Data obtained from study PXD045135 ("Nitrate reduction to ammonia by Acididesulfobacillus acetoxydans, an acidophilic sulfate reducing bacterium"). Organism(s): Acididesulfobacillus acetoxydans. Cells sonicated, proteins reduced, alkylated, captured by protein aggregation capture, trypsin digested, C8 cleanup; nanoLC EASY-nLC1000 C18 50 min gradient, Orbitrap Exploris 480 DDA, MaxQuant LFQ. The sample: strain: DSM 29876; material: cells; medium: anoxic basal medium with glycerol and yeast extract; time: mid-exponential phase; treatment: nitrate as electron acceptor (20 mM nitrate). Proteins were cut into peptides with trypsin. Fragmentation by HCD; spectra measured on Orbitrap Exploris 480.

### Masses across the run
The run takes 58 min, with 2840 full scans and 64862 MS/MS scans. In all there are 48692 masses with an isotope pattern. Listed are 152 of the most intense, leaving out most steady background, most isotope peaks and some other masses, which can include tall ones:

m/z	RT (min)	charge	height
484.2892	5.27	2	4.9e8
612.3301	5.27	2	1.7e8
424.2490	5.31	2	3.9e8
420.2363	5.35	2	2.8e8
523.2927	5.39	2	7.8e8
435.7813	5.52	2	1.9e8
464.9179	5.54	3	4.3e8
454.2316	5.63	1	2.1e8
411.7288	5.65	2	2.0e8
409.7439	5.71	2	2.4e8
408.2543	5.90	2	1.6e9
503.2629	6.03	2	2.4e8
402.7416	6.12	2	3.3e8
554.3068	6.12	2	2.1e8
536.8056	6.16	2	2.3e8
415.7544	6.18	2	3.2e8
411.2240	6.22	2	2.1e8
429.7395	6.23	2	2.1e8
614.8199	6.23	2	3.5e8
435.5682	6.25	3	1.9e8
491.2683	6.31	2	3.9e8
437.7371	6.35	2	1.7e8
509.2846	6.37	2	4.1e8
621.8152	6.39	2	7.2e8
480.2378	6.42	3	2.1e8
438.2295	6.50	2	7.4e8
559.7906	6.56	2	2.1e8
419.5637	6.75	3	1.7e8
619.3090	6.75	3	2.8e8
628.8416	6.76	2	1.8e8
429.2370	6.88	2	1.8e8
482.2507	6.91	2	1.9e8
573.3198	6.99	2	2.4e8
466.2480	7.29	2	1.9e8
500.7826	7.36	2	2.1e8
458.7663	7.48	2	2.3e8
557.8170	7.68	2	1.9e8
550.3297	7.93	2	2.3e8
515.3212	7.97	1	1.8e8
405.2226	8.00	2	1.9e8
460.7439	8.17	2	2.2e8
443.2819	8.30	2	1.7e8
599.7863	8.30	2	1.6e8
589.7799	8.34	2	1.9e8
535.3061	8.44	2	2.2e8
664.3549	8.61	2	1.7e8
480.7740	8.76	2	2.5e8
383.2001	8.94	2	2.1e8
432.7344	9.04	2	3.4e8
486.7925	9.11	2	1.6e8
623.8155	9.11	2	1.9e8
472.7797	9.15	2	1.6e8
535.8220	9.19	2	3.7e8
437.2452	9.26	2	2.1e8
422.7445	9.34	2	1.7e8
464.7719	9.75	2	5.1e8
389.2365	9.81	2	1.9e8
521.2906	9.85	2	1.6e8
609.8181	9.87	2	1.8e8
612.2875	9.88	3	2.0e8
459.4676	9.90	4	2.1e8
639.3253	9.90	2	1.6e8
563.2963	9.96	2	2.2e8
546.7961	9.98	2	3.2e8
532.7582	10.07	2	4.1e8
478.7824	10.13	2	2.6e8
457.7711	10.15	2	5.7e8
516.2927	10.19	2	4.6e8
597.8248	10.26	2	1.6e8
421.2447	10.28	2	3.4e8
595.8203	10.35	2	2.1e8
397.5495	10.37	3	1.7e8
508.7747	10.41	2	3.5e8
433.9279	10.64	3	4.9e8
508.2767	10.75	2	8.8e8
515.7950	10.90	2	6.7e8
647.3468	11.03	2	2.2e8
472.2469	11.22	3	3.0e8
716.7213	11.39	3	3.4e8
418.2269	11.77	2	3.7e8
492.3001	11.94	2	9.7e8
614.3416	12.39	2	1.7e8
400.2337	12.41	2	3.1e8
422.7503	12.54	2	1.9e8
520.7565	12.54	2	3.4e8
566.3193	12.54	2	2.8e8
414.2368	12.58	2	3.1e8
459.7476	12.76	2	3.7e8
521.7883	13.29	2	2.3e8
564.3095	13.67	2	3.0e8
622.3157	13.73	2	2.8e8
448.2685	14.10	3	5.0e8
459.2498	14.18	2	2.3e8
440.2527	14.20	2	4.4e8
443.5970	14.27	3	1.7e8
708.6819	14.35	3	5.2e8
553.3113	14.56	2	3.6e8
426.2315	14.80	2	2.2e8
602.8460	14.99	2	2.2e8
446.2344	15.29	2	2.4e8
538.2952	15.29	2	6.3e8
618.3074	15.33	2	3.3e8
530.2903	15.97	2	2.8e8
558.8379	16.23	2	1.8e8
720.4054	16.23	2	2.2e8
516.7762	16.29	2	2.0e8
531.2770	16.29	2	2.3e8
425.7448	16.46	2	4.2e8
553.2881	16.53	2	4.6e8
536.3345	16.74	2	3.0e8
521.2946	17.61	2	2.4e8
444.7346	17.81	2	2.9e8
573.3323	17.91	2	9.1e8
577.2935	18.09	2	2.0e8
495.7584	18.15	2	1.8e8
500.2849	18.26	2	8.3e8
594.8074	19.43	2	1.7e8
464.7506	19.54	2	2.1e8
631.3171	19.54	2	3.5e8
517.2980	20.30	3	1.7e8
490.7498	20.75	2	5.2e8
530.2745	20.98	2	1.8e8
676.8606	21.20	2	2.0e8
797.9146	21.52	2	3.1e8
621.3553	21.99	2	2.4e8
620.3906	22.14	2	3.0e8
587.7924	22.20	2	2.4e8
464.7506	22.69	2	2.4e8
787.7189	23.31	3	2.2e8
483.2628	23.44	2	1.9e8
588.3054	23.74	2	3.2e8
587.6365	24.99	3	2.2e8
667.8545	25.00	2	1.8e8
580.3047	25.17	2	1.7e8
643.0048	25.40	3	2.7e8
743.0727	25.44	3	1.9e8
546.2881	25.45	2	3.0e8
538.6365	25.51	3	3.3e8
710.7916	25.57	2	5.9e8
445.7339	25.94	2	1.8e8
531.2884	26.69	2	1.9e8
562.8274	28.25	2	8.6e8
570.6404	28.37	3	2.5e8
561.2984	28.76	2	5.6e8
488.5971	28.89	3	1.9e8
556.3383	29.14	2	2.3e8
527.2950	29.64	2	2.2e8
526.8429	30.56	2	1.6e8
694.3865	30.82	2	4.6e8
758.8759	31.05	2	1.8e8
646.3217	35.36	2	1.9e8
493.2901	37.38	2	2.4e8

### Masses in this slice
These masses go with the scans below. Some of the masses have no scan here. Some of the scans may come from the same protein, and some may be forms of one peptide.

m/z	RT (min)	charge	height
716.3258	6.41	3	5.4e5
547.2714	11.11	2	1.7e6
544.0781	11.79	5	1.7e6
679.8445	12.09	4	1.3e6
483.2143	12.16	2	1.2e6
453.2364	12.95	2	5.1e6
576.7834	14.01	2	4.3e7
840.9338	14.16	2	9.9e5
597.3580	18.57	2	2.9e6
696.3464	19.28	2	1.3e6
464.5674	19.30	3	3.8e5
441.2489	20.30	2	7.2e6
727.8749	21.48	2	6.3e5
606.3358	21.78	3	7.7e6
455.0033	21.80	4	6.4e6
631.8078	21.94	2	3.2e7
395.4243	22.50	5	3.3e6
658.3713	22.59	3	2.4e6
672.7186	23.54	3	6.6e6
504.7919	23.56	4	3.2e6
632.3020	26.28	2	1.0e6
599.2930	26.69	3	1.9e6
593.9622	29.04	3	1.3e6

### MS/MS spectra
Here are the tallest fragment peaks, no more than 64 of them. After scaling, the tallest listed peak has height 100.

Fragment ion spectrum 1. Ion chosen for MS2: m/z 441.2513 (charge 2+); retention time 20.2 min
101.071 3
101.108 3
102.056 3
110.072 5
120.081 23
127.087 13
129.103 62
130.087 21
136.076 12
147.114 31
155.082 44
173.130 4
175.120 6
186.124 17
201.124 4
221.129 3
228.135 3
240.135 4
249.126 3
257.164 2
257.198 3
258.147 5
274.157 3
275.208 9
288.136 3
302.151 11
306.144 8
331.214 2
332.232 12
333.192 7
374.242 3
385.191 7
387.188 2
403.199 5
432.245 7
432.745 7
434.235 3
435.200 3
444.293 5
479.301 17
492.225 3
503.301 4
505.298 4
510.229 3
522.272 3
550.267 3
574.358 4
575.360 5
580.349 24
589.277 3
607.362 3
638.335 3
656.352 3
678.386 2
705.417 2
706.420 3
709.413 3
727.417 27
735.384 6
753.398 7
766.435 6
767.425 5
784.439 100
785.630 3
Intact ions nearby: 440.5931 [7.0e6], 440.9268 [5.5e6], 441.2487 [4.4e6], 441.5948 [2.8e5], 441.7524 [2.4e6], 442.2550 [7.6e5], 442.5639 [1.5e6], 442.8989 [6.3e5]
Suggested sequence: PGFTFGKK (99%)
What each peak is:
ion	m/z
imm(K)	101.108
imm(F)	120.081
a2	127.087
y1-H2O	129.103
y1-NH3	130.087
y1	147.114
b2	155.082
GK internal	186.124
FT-CO internal	221.129
FT internal	249.126
y2-H2O	257.198
a3	274.157
y2	275.208
GFT-H2O internal	288.136
b3	302.151
GFT internal	306.144
y3	332.232
FGK internal	333.192
b4-H2O	385.191
b4	403.199
prec-H2O^2	432.245
prec-H2O^2 iso1	432.745
y4	479.301
a5	522.272
b5	550.267
y5	580.349
b6-H2O	589.277
y6-H2O	709.413
y6	727.417
b7	735.384
y7-H2O	766.435
y7	784.439

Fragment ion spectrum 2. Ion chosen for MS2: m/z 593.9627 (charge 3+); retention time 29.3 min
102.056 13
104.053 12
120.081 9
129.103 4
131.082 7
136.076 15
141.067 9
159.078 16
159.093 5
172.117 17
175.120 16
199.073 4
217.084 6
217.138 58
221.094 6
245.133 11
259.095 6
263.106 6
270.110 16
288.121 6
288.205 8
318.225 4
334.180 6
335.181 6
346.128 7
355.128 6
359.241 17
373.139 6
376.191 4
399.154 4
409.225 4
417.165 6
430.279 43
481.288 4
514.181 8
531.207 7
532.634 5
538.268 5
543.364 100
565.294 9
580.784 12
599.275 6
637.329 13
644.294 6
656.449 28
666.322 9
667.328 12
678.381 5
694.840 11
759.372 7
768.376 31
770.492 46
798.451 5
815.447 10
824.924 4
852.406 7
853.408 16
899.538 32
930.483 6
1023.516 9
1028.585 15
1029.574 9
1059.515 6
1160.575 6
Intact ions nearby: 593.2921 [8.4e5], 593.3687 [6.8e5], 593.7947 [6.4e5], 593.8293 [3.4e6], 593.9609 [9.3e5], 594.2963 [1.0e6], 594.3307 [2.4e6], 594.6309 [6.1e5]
Suggested sequence: MIFDLTEDHIMMRK (99%)
What each peak is:
ion	m/z
imm(E)	102.056
imm(M)	104.053
imm(F)	120.081
y1-H2O	129.103
a2	217.138
b2	245.133
TED internal	346.128
IFD internal	376.191
y4	565.294
y9^2	580.784
b10-H2O^2	599.275
y10^2	637.329
y5	678.381
y11^2	694.840
y12-H2O^2	759.372
y12^2	768.376
y6	815.447
y13^2	824.924
y7	930.483
y8	1059.515
y9	1160.575
Looks chimeric with: ASEENILAALR [z=2] - b2 159.078, y1 175.120, b3 288.121, y2 288.205, y3 359.241, b4 417.165, y4 430.279, b5 531.207, y5 543.364, b6 644.294, y6 656.449, y7 770.492, y8 899.538, y9 1028.585

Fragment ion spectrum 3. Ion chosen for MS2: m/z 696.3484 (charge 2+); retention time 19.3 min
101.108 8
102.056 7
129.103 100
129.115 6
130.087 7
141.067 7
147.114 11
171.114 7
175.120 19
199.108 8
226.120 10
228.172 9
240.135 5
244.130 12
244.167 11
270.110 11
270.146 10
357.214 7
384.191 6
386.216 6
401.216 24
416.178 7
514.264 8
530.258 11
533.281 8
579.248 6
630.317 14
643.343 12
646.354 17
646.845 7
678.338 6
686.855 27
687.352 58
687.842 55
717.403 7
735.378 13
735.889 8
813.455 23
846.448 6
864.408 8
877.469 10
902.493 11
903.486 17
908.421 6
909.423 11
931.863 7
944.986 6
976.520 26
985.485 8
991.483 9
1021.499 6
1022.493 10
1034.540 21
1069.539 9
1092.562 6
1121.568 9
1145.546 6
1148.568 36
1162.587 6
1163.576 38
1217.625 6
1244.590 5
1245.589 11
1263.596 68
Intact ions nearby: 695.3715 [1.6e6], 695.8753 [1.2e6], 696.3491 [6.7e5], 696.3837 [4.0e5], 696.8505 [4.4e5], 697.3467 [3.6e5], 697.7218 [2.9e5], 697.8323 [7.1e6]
Suggested sequence: KN[Deamidated]GDYGLLEPER (99%)
What each peak is:
ion	m/z
a1	101.108
imm(E)	102.056
imm(R)	129.115
GL internal	171.114
y1	175.120
b2-H2O	226.120
b2	244.130
y3-NH3	384.191
y3	401.216
b4	416.178
y4	530.258
b5	579.248
y5	643.343
prec-H2O^2	687.352
prec-NH3^2	687.842
y7	813.455
y8	976.520
b9	991.483
y10	1148.568
y11-H2O	1245.589
y11	1263.596

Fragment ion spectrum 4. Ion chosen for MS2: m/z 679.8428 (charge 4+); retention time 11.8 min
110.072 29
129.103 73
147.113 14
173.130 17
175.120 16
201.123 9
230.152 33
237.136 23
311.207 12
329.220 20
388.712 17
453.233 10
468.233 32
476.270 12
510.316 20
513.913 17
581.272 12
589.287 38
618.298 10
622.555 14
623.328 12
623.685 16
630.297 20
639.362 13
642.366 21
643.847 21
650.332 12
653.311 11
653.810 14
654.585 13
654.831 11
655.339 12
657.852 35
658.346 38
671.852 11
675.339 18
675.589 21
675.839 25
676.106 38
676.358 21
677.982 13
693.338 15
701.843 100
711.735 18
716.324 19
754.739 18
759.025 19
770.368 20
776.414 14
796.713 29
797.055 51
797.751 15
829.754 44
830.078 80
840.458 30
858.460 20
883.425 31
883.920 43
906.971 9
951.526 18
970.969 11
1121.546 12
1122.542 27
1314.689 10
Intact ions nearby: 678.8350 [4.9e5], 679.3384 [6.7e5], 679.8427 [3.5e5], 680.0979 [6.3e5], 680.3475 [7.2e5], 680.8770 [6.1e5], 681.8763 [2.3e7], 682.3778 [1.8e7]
Suggested sequence: TKVLKDHEPEHPAAEEEHEHVVR (99%)
What each peak is:
ion	m/z
imm(H)	110.072
y1	175.120
b2	230.152
HV internal	237.136
b3-H2O	311.207
b3	329.220
y6^2	388.712
y7^2	453.233
y12^3	468.233
b8^2	476.270
y4	510.316
y13^3	513.913
y15^3	589.287
y21^4	622.555
y5	639.362
y11^2	653.311
y11^2 iso1	653.810
y22^4	654.585
y22^4 iso1	654.831
b11^2	657.852
prec-H2O^4	675.339
prec-NH3^4	675.589
prec-NH3^4 iso1	675.839
y17^3	677.982
b18^3	693.338
y12^2	701.843
y18^3	716.324
y19^3	759.025
y13^2	770.368
y6	776.414
y20^3	796.713
y20^3 iso1	797.055
y21^3	829.754
y15^2	883.425
y15^2 iso1	883.920
b8	951.526
b17^2	970.969
b11	1314.689

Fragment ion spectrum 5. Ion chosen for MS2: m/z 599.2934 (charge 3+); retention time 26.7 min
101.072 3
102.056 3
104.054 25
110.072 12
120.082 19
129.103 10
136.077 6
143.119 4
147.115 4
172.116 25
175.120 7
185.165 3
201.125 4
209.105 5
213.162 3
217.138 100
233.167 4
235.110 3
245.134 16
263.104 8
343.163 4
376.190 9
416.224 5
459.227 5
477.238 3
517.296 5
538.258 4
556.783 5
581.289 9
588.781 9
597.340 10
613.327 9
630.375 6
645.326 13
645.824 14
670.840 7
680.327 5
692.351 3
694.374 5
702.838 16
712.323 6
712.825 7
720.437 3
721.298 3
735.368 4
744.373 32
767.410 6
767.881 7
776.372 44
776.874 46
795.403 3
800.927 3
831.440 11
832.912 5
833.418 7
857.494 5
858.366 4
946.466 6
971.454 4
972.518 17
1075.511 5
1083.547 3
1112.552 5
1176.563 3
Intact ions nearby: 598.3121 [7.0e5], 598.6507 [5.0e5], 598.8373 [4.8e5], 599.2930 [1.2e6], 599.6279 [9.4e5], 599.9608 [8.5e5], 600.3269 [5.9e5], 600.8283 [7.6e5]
Compared with scan 2, this peptide measures about 15.99 Da heavier. Shared peaks include that scan's b2. Moved by the same mass: that scan's y4 to 581.289, y5 to 694.374, y6 to 831.440, y7 to 946.466, y8 to 1075.511.
Suggested sequence: MIFDLTEDHIMM[Oxidation]RK (50%) / MIFDLTEDHIM[Oxidation]MRK (50%)
Too few site-determining ions to place the modification firmly.
What each peak is for the leading candidate:
ion	m/z
imm(E)	102.056
imm(M)	104.054
imm(H)	110.072
imm(F)	120.082
y1-H2O	129.103
y1	147.115
a2	217.138
FD-CO internal	235.110
b2	245.134
FD internal	263.104
IFD internal	376.190
y6^2	416.224
FDLT internal	477.238
y4-CH4SO	517.296
y8^2	538.258
y9-CH4SO^2	556.783
y4	581.289
y9^2	588.781
y10-CH4SO^2	613.327
y5-CH4SO	630.375
y10^2	645.326
y10^2 iso1	645.824
y11-CH4SO^2	670.840
y5	694.374
y11^2	702.838
y12-CH4SO^2	744.373
y12^2	776.372
y12^2 iso1	776.874
y6	831.440
y13^2	832.912
y13^2 iso1	833.418
y7	946.466
y8	1075.511
y9-CH4SO	1112.552
y9	1176.563

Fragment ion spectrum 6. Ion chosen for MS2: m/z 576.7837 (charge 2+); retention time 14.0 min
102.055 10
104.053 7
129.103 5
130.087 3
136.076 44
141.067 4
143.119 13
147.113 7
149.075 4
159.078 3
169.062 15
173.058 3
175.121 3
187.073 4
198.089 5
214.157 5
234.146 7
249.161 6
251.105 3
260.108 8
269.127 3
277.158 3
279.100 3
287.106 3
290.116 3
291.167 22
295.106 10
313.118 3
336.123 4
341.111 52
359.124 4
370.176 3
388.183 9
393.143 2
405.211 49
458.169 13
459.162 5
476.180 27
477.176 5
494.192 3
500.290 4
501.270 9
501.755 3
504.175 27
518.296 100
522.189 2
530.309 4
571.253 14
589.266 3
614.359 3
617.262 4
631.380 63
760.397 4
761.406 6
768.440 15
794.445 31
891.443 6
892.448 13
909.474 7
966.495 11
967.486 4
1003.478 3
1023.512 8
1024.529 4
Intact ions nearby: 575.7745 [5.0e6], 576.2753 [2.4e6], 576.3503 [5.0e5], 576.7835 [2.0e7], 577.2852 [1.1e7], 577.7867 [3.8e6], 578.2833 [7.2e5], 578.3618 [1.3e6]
Suggested sequence: EGGDYIINGSK (99%)
What each peak is:
ion	m/z
a1	102.055
y1-H2O	129.103
y1-NH3	130.087
imm(Y)	136.076
y1	147.113
a2	159.078
b2-H2O	169.062
GD internal	173.058
b2	187.073
y2	234.146
YI-CO internal	249.161
DY-CO internal	251.105
YI internal	277.158
DY internal	279.100
y3	291.167
GDY internal	336.123
b4-H2O	341.111
b4	359.124
y4-NH3	388.183
GGDY internal	393.143
y4	405.211
a5	494.192
y5-H2O	500.290
y5-NH3	501.270
b5-H2O	504.175
y5	518.296
b5	522.189
y6-NH3	614.359
b6-H2O	617.262
y6	631.380
y7	794.445
y8-NH3	892.448
y8	909.474
y9	966.495
y10	1023.512

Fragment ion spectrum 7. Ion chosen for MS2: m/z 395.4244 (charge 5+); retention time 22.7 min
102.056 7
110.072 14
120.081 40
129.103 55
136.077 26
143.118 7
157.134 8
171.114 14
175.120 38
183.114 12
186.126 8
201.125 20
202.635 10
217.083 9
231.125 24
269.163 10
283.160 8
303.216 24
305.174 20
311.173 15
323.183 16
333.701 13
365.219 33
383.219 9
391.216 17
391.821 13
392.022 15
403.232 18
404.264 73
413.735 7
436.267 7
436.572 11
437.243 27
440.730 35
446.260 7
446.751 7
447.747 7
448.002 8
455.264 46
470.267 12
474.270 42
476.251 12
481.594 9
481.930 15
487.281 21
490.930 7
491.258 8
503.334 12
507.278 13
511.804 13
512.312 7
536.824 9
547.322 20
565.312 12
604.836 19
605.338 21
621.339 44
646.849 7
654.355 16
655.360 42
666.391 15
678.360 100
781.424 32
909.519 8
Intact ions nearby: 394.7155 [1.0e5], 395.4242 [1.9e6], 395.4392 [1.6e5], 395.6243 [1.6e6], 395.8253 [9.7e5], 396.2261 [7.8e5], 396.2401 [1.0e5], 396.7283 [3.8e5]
Suggested sequence: GKHIEVTDALKDYVTKR (99%)
What each peak is:
ion	m/z
imm(E)	102.056
imm(H)	110.072
imm(Y)	136.077
y1	175.120
VT-H2O internal	183.114
b2	186.126
VT internal	201.125
y3^2	202.635
TD internal	217.083
b5^2	283.160
y2	303.216
b3-H2O	305.174
b3	323.183
y5^2	333.701
y9^3	365.219
b7^2	383.219
y6^2	391.216
prec-H2O^5	391.821
prec-NH3^5	392.022
y3	404.264
b4	436.267
b12^3	436.572
y11^3	437.243
b8^2	440.730
y7-H2O^2	446.260
y7-NH3^2	446.751
y7^2	455.264
y12^3	470.267
b9^2	476.251
b13^3	490.930
y4	503.334
y8^2	511.804
y9^2	547.322
b5	565.312
y10^2	604.836
y10^2 iso1	605.338
y11-NH3^2	646.849
b12^2	654.355
y11^2	655.360
y5	666.391
y6	781.424
y7	909.519
Looks chimeric with: LGFALDR [z=2] - b2 171.114, y3 403.232, y4 474.270, y5 621.339, y6 678.360

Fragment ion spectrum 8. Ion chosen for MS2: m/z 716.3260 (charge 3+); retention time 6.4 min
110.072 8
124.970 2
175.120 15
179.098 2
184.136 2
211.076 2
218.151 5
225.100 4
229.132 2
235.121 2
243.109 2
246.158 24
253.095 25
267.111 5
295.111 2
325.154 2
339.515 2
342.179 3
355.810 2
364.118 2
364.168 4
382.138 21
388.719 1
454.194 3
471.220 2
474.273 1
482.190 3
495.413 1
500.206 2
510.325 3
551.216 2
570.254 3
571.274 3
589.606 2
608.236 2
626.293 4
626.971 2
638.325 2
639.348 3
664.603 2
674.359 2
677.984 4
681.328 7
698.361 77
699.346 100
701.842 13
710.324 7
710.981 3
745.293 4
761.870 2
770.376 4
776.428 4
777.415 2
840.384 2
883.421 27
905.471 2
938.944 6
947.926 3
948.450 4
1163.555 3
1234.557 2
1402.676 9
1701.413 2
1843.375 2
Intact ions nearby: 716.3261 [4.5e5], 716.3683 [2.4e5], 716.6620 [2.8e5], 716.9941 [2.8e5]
Against scan 4, this peptide measures about 569.39 Da lighter. Shared peaks include scan 4's y4, y5, y6, y6^2, y12^2, y13^2, y15^2 and y17^3. Shifted by that mass: scan 4's b8 to 382.138 (b3 here), b11 to 745.293 (b6 here).
Suggested sequence: DHEPEHPAAEEEHEHVVR (99%)
What each peak is:
ion	m/z
imm(H)	110.072
y1	175.120
a2	225.100
b2	253.095
b3	382.138
y6^2	388.719
y4	510.325
b5	608.236
y5	639.348
y17^3	677.984
y12^2	701.842
prec-H2O^3	710.324
b6	745.293
y13-NH3^2	761.870
y13^2	770.376
y6	776.428
y15^2	883.421
y7	905.471
y16-H2O^2	938.944
y16^2	947.926
y9	1163.555
y12	1402.676

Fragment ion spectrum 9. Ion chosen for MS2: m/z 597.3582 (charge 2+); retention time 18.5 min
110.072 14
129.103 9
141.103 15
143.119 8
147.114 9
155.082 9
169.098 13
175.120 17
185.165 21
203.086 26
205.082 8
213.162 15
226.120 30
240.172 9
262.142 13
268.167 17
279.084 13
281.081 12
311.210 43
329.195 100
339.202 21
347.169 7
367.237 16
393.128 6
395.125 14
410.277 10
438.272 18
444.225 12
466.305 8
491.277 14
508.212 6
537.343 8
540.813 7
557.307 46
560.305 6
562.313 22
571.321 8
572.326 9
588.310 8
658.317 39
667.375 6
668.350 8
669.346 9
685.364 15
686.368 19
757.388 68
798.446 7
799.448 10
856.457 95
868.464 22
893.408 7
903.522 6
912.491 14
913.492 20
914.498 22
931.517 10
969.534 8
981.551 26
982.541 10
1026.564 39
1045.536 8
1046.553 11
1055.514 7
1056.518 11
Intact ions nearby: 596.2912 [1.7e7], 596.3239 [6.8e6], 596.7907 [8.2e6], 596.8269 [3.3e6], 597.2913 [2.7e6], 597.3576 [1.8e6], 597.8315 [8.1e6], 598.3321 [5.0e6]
Suggested sequence: IVISNHILRE (90%)
What each peak is:
ion	m/z
imm(H)	110.072
a2	185.165
b2	213.162
y8^2	491.277
y9^2	540.813
y7	868.464
y8	981.551
Looks chimeric with: APGIVVVDDPGR [z=2] - b2 169.098, y1 175.120, b3 226.120, y3 329.195, b4 339.202, b5 438.272, b6 537.343, y6 658.317, y7 757.388, y8 856.457, y9 969.534, y10 1026.564

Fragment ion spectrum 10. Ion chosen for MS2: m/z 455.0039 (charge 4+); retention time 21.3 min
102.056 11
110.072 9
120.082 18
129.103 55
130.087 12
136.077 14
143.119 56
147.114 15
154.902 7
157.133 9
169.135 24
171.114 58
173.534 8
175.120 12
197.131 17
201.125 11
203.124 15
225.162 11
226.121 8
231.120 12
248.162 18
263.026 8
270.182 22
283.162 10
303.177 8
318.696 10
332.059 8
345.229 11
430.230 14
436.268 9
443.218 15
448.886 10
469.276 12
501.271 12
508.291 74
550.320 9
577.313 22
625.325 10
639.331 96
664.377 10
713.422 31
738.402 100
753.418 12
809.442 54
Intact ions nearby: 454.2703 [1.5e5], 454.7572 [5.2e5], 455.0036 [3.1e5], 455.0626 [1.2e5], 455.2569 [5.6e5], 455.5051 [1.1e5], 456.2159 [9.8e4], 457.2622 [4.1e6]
Against scan 7, this peptide measures about 156.10 Da lighter. Recurring here: scan 7's b4 and b5^2. Shifted by that mass, divided by the ion's charge: scan 7's y2 to 147.114 (y1 here), y3 to 248.162 (y2 here), y6 to 625.325 (y5 here), y7 to 753.418 (y6 here), y9^2 to 469.276 (y8^2 here).
Suggested sequence: GKHIEVTDALKDYVTK (99%)
What each peak is:
ion	m/z
imm(E)	102.056
imm(H)	110.072
y1-H2O	129.103
y1-NH3	130.087
imm(Y)	136.077
y1	147.114
y2	248.162
b5^2	283.162
b4	436.268
y8^2	469.276
y10^2	577.313
y5	625.325
b6	664.377
y6	753.418

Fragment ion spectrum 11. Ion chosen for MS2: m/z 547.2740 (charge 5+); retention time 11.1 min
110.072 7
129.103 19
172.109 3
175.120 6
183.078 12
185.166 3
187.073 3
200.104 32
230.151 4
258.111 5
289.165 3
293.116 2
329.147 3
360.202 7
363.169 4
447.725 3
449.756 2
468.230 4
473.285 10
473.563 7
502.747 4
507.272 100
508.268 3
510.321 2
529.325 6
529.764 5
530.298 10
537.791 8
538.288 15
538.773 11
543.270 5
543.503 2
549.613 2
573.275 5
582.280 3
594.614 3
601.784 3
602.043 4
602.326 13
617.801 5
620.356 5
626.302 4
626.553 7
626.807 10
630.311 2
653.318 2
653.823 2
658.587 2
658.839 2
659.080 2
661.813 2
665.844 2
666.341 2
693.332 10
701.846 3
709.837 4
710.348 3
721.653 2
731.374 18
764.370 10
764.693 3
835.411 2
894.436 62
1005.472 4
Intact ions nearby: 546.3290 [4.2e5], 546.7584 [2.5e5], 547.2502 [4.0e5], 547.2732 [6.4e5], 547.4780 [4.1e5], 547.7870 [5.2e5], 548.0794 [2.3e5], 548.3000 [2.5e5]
Suggested sequence: TKVLKDHEPEH[Oxidation]PAAEEEHEHVVR (20%) / TKVLKDH[Oxidation]EPEHPAAEEEHEHVVR (15%)
Too few site-determining ions to place the modification firmly.
What each peak is for the leading candidate:
ion	m/z
imm(H)	110.072
y1	175.120
b2	230.151
y12^3	468.230
y4	510.321
y9-H2O^2	573.275
y9^2	582.280
y15^3	594.614
y10^2	617.801
y11^2	653.318
y11^2 iso1	653.823
b11^2	665.844
b11^2 iso1	666.341
y12-NH3^2	693.332
y12^2	701.846
y18^3	721.653

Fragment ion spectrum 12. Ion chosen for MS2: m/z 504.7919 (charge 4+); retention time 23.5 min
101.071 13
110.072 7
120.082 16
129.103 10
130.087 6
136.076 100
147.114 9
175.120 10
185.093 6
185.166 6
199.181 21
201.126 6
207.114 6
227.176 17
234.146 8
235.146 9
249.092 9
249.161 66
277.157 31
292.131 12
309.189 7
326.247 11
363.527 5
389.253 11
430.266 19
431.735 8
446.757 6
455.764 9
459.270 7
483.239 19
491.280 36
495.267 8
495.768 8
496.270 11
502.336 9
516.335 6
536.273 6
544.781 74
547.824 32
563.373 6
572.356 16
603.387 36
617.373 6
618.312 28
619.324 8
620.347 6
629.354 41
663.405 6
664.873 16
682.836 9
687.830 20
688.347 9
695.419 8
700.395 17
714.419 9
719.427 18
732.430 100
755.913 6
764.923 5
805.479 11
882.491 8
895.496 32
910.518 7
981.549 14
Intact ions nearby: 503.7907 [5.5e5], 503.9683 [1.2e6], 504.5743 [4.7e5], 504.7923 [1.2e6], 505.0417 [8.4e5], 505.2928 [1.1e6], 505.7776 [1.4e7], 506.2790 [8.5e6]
Suggested sequence: LLVYQAAYLASQHKPVSK (99%)
What each peak is:
ion	m/z
imm(Q)	101.071
imm(H)	110.072
y1-H2O	129.103
y1-NH3	130.087
imm(Y)	136.076
y1	147.114
a2	199.181
b2	227.176
y2	234.146
YL-CO internal	249.161
YL internal	277.157
b3	326.247
y4	430.266
y8-H2O^2	446.757
y8^2	455.764
y9^2	491.280
y10^2	547.824
b5	617.373
y11-H2O^2	620.347
y11^2	629.354
y12^2	664.873
y6	695.419
y13^2	700.395
y14-NH3^2	755.913
y7-H2O	805.479
y16^2	895.496
y8	910.518
y9	981.549
Looks chimeric with: GAYFINVAR [z=2] - y1 175.120, b3 292.131, y4 459.270, y5 572.356, y6 719.427, y7 882.491

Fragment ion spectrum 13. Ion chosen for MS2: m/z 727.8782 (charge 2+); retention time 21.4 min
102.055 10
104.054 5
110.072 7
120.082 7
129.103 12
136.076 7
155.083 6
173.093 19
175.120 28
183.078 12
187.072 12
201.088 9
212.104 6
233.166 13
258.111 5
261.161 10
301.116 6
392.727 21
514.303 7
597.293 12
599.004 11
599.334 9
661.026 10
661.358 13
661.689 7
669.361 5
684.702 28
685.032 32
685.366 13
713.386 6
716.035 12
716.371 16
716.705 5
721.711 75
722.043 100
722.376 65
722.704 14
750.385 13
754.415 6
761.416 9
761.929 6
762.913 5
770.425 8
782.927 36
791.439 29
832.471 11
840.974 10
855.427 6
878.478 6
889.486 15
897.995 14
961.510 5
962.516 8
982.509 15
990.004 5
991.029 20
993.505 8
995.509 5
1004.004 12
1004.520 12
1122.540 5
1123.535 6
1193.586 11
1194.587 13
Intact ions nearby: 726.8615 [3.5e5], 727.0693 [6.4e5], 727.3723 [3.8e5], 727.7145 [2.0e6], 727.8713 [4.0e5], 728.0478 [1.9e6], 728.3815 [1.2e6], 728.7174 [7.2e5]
Suggested sequence: FLAEDKGEIFER via the M+1 peak (90%)
What each peak is:
ion	m/z
imm(E)	102.055
imm(F)	120.082
y1	175.120
a2	233.166
b2	261.161
y10^2	597.293
y6	750.385
y7	878.478
y8	993.505
y9	1122.540
y9 iso1	1123.535
y10	1193.586
y10 iso1	1194.587

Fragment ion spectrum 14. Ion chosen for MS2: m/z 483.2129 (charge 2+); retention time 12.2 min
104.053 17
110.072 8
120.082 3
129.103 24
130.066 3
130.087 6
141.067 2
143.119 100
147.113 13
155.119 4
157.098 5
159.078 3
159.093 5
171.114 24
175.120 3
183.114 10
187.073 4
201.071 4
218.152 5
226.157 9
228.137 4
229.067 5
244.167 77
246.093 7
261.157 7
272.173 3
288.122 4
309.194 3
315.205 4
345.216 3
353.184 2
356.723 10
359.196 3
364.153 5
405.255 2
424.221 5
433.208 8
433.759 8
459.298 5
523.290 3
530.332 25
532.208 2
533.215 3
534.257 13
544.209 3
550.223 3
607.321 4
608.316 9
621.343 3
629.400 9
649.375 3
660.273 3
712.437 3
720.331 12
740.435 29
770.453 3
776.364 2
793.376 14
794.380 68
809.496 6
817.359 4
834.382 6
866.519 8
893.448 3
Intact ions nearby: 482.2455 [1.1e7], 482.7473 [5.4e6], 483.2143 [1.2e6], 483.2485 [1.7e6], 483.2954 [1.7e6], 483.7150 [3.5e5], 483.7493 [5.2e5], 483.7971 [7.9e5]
Suggested sequence: MNWTGDNK (99%)
What each peak is:
ion	m/z
imm(M)	104.053
y1-H2O	129.103
y1-NH3	130.087
y1	147.113
imm(W)	159.093
b2-NH3	229.067
b2	246.093
y2	261.157
y4	433.208
b4	533.215
y5	534.257
y6	720.331
y7-NH3	817.359
y7	834.382

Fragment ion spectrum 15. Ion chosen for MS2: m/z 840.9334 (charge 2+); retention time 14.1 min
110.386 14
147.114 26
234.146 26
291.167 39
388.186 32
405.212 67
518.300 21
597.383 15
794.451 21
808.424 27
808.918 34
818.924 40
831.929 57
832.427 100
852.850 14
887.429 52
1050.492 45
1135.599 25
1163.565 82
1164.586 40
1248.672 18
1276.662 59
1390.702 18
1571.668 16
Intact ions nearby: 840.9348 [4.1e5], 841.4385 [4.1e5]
Relative to scan 6, this peptide measures about 528.30 Da heavier. Shared peaks include scan 6's y1, y2, y3, y4, y5 and y7. Moved by the same mass: that scan's b4 to 887.429 (b9 here), b5 to 1050.492 (b10 here).
Suggested sequence: TTAVREGGDYIINGSK (90%)
What each peak is:
ion	m/z
y1	147.114
y2	234.146
y3	291.167
y4-NH3	388.186
y4	405.212
y5	518.300
y7	794.451
prec-H2O^2	831.929
prec-NH3^2	832.427
b9	887.429
b10	1050.492
b11	1163.565
a12	1248.672
b12	1276.662
b13	1390.702

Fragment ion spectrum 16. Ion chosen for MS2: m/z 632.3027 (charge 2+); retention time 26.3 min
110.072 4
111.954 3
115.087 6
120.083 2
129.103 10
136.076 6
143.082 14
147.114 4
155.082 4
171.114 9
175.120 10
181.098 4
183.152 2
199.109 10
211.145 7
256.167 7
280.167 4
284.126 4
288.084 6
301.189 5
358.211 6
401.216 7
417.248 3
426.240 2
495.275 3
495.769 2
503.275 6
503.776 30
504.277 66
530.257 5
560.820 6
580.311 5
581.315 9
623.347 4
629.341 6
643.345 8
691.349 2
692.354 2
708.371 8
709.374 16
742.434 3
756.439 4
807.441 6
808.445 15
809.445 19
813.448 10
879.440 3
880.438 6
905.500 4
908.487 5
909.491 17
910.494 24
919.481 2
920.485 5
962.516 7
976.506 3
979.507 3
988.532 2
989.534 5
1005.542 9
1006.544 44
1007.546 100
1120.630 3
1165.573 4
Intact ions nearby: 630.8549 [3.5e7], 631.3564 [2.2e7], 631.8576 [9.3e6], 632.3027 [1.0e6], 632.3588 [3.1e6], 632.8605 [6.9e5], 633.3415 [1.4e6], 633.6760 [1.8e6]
Against scan 3, this peptide measures about 128.09 Da lighter. The peaks in common include scan 3's y1, y3, y4, y5, y7 and y8. Moved by the same mass: that scan's b4 to 288.084 (b3 here).
Suggested sequence: N[Deamidated]GDYGLLEPER (90%)
What each peak is:
ion	m/z
imm(Y)	136.076
y1	175.120
b3	288.084
y3	401.216
y4	530.257
y5	643.345
y6	756.439
y7	813.448
y8	976.506

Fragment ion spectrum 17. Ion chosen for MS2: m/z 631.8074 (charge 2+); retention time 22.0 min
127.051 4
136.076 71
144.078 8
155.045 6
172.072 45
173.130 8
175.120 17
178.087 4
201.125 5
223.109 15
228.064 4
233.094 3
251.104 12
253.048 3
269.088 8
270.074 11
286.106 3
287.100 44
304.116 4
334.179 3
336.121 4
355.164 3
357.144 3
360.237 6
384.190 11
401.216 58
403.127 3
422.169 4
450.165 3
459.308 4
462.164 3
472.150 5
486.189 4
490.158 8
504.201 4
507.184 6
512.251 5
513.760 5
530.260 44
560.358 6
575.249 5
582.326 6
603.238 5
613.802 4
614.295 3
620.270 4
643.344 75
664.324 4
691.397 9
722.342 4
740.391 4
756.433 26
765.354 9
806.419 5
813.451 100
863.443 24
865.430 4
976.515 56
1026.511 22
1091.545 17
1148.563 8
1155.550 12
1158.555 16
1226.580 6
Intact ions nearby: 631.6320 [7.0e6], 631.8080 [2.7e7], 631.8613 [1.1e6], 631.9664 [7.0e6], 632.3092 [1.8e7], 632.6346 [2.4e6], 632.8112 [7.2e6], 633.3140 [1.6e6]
Compared with scan 16, the neutral mass is about 0.99 Da lighter. Shared peaks include that scan's y1, y3, y4, y5, y6, y7 and y8. Moved by the same mass: that scan's b3 to 287.100.
Suggested sequence: NGDYGLLEPER (99%)
What each peak is:
ion	m/z
imm(Y)	136.076
a2	144.078
b2-NH3	155.045
b2	172.072
y1	175.120
b3-H2O	269.088
b3-NH3	270.074
b3	287.100
YGL internal	334.179
GDY internal	336.121
y3-NH3	384.190
y3	401.216
a4	422.169
b4	450.165
b5-NH3	490.158
b5	507.184
y4-H2O	512.251
y4	530.260
b6-NH3	603.238
b6	620.270
y5	643.344
y6	756.433
y7	813.451
y8	976.515
y9	1091.545
y10	1148.563
Looks chimeric with: YSISDTAEYGDMTVGKR [z=3] - b2 251.104, y3 360.237, y4 459.308, y5 560.358, y6 691.397, y7 806.419, y8 863.443, y9 1026.511, y10 1155.550

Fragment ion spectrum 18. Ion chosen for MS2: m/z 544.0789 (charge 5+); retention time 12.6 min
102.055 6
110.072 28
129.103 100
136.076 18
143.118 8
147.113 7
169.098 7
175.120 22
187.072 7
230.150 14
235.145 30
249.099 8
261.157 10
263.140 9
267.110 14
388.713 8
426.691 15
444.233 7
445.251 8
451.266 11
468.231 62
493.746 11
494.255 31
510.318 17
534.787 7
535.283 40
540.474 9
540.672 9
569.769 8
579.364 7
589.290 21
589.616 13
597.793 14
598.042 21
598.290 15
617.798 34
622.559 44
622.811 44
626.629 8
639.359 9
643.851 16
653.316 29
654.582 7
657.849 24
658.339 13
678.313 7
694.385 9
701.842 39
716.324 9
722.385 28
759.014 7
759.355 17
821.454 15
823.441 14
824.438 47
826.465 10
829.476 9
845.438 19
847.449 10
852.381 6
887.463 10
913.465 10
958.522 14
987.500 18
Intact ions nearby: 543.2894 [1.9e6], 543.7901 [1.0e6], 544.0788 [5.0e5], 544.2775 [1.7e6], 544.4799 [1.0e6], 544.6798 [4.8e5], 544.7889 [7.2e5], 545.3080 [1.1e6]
Same neutral mass as scan 4, in a different charge state. The peaks in common include scan 4's y5, y6^2, y11^2, y12^2, y12^3, y15^3, y18^3 and y19^3.
Suggested sequence: TKVLKDHEPEHPAAEEEHEHVVR (99%)
What each peak is:
ion	m/z
imm(E)	102.055
imm(H)	110.072
y1	175.120
b2	230.150
y6^2	388.713
y7-H2O^2	444.233
y12^3	468.231
y4	510.318
prec-H2O^5	540.474
prec-NH3^5	540.672
y15^3	589.290
y10^2	617.798
y5	639.359
y11^2	653.316
b11^2	657.849
y12^2	701.842
y18^3	716.324
y19^3	759.014
y19^3 iso1	759.355
y7-H2O	887.463

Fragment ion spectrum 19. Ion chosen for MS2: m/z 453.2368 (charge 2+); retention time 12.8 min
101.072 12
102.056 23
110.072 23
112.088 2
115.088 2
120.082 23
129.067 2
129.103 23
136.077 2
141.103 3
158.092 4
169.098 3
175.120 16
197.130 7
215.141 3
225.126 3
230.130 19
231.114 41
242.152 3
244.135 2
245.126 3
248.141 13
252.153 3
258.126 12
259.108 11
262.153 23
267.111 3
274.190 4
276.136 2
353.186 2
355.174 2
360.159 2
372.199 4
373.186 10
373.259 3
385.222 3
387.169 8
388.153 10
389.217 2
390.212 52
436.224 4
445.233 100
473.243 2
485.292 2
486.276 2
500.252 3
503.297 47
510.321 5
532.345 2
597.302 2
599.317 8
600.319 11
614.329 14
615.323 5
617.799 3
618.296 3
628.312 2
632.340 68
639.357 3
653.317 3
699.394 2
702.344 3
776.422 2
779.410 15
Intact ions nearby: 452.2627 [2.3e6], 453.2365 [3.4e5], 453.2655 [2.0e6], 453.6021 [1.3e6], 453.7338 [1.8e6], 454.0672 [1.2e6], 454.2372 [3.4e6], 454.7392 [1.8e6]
Relative to scan 8, the neutral mass is about 1241.50 Da lighter. Shared peaks include scan 8's y1, y4, y5 and y6.
Suggested sequence: EHEHVVR (85%)
What each peak is:
ion	m/z
a1	102.056
imm(H)	110.072
imm(R-NH3)	112.088
y1-NH3	158.092
y1	175.120
b2	267.111
y2	274.190
y3	373.259
y4	510.321
y5	639.357
y6	776.422

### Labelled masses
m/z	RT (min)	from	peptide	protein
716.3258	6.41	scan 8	DHEPEHPAAEEEHEHVVR	hpf
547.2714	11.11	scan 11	TKVLKDHEPEH[Oxidation]PAAEEEHEHVVR (only a guess)	hpf, if the peptide is right
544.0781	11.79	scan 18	TKVLKDHEPEHPAAEEEHEHVVR	hpf
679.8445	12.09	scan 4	TKVLKDHEPEHPAAEEEHEHVVR	hpf
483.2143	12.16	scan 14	MNWTGDNK	O-antigen ligase like membrane protein (A0A8S0WDW8)
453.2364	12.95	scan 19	EHEHVVR	hpf
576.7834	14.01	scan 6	EGGDYIINGSK	Acyl-CoA dehydrogenase (A0A8S0XAY4)
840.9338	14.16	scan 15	TTAVREGGDYIINGSK	Acyl-CoA dehydrogenase (A0A8S0XAY4)
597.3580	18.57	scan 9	IVISNHILRE	Acyl-CoA dehydrogenase (A0A8S0XAY4)
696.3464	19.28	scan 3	KN[Deamidated]GDYGLLEPER	hpf
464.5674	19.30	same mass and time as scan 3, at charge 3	KN[Deamidated]GDYGLLEPER	hpf
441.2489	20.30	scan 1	PGFTFGKK	Acyl-CoA dehydrogenase (A0A8S0XAY4)
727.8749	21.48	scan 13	FLAEDKGEIFER via the M+1 peak	O-antigen ligase like membrane protein (A0A8S0WDW8)
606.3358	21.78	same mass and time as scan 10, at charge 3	GKHIEVTDALKDYVTK	hpf
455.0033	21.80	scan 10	GKHIEVTDALKDYVTK	hpf
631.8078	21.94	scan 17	NGDYGLLEPER	hpf
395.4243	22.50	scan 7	GKHIEVTDALKDYVTKR	hpf
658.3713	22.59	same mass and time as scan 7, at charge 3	GKHIEVTDALKDYVTKR	hpf
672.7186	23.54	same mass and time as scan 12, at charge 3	LLVYQAAYLASQHKPVSK	Acyl-CoA dehydrogenase (A0A8S0XAY4)
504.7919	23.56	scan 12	LLVYQAAYLASQHKPVSK	Acyl-CoA dehydrogenase (A0A8S0XAY4)
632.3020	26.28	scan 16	N[Deamidated]GDYGLLEPER	hpf
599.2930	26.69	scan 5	MIFDLTEDHIMM[Oxidation]RK (site uncertain)	Acyl-CoA dehydrogenase (A0A8S0XAY4)
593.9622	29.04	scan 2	MIFDLTEDHIMMRK	Acyl-CoA dehydrogenase (A0A8S0XAY4)

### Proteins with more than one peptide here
- Scans 1, 2, 5, 6, 9, 12 and 15: 6 peptides of Acyl-CoA dehydrogenase (DEACI_1119, A0A8S0XAY4). These scans cover residues 1-14, 139-154, 191-198, 297-314 and 371-380 of its 380 residues.
- Scans 3, 4, 7, 8, 10, 16, 17, 18 and 19: 7 peptides of Ribosome hibernation promoting factor (hpf, A0A8S0XUT2). These scans cover residues 7-23, 98-120 and 163-174 of its 174 residues. Scan 11 may belong here too.
- Scans 13 and 14: 2 peptides of O-antigen ligase like membrane protein (DEACI_0258, A0A8S0WDW8). These scans cover residues 1-8 and 492-503 of its 505 residues.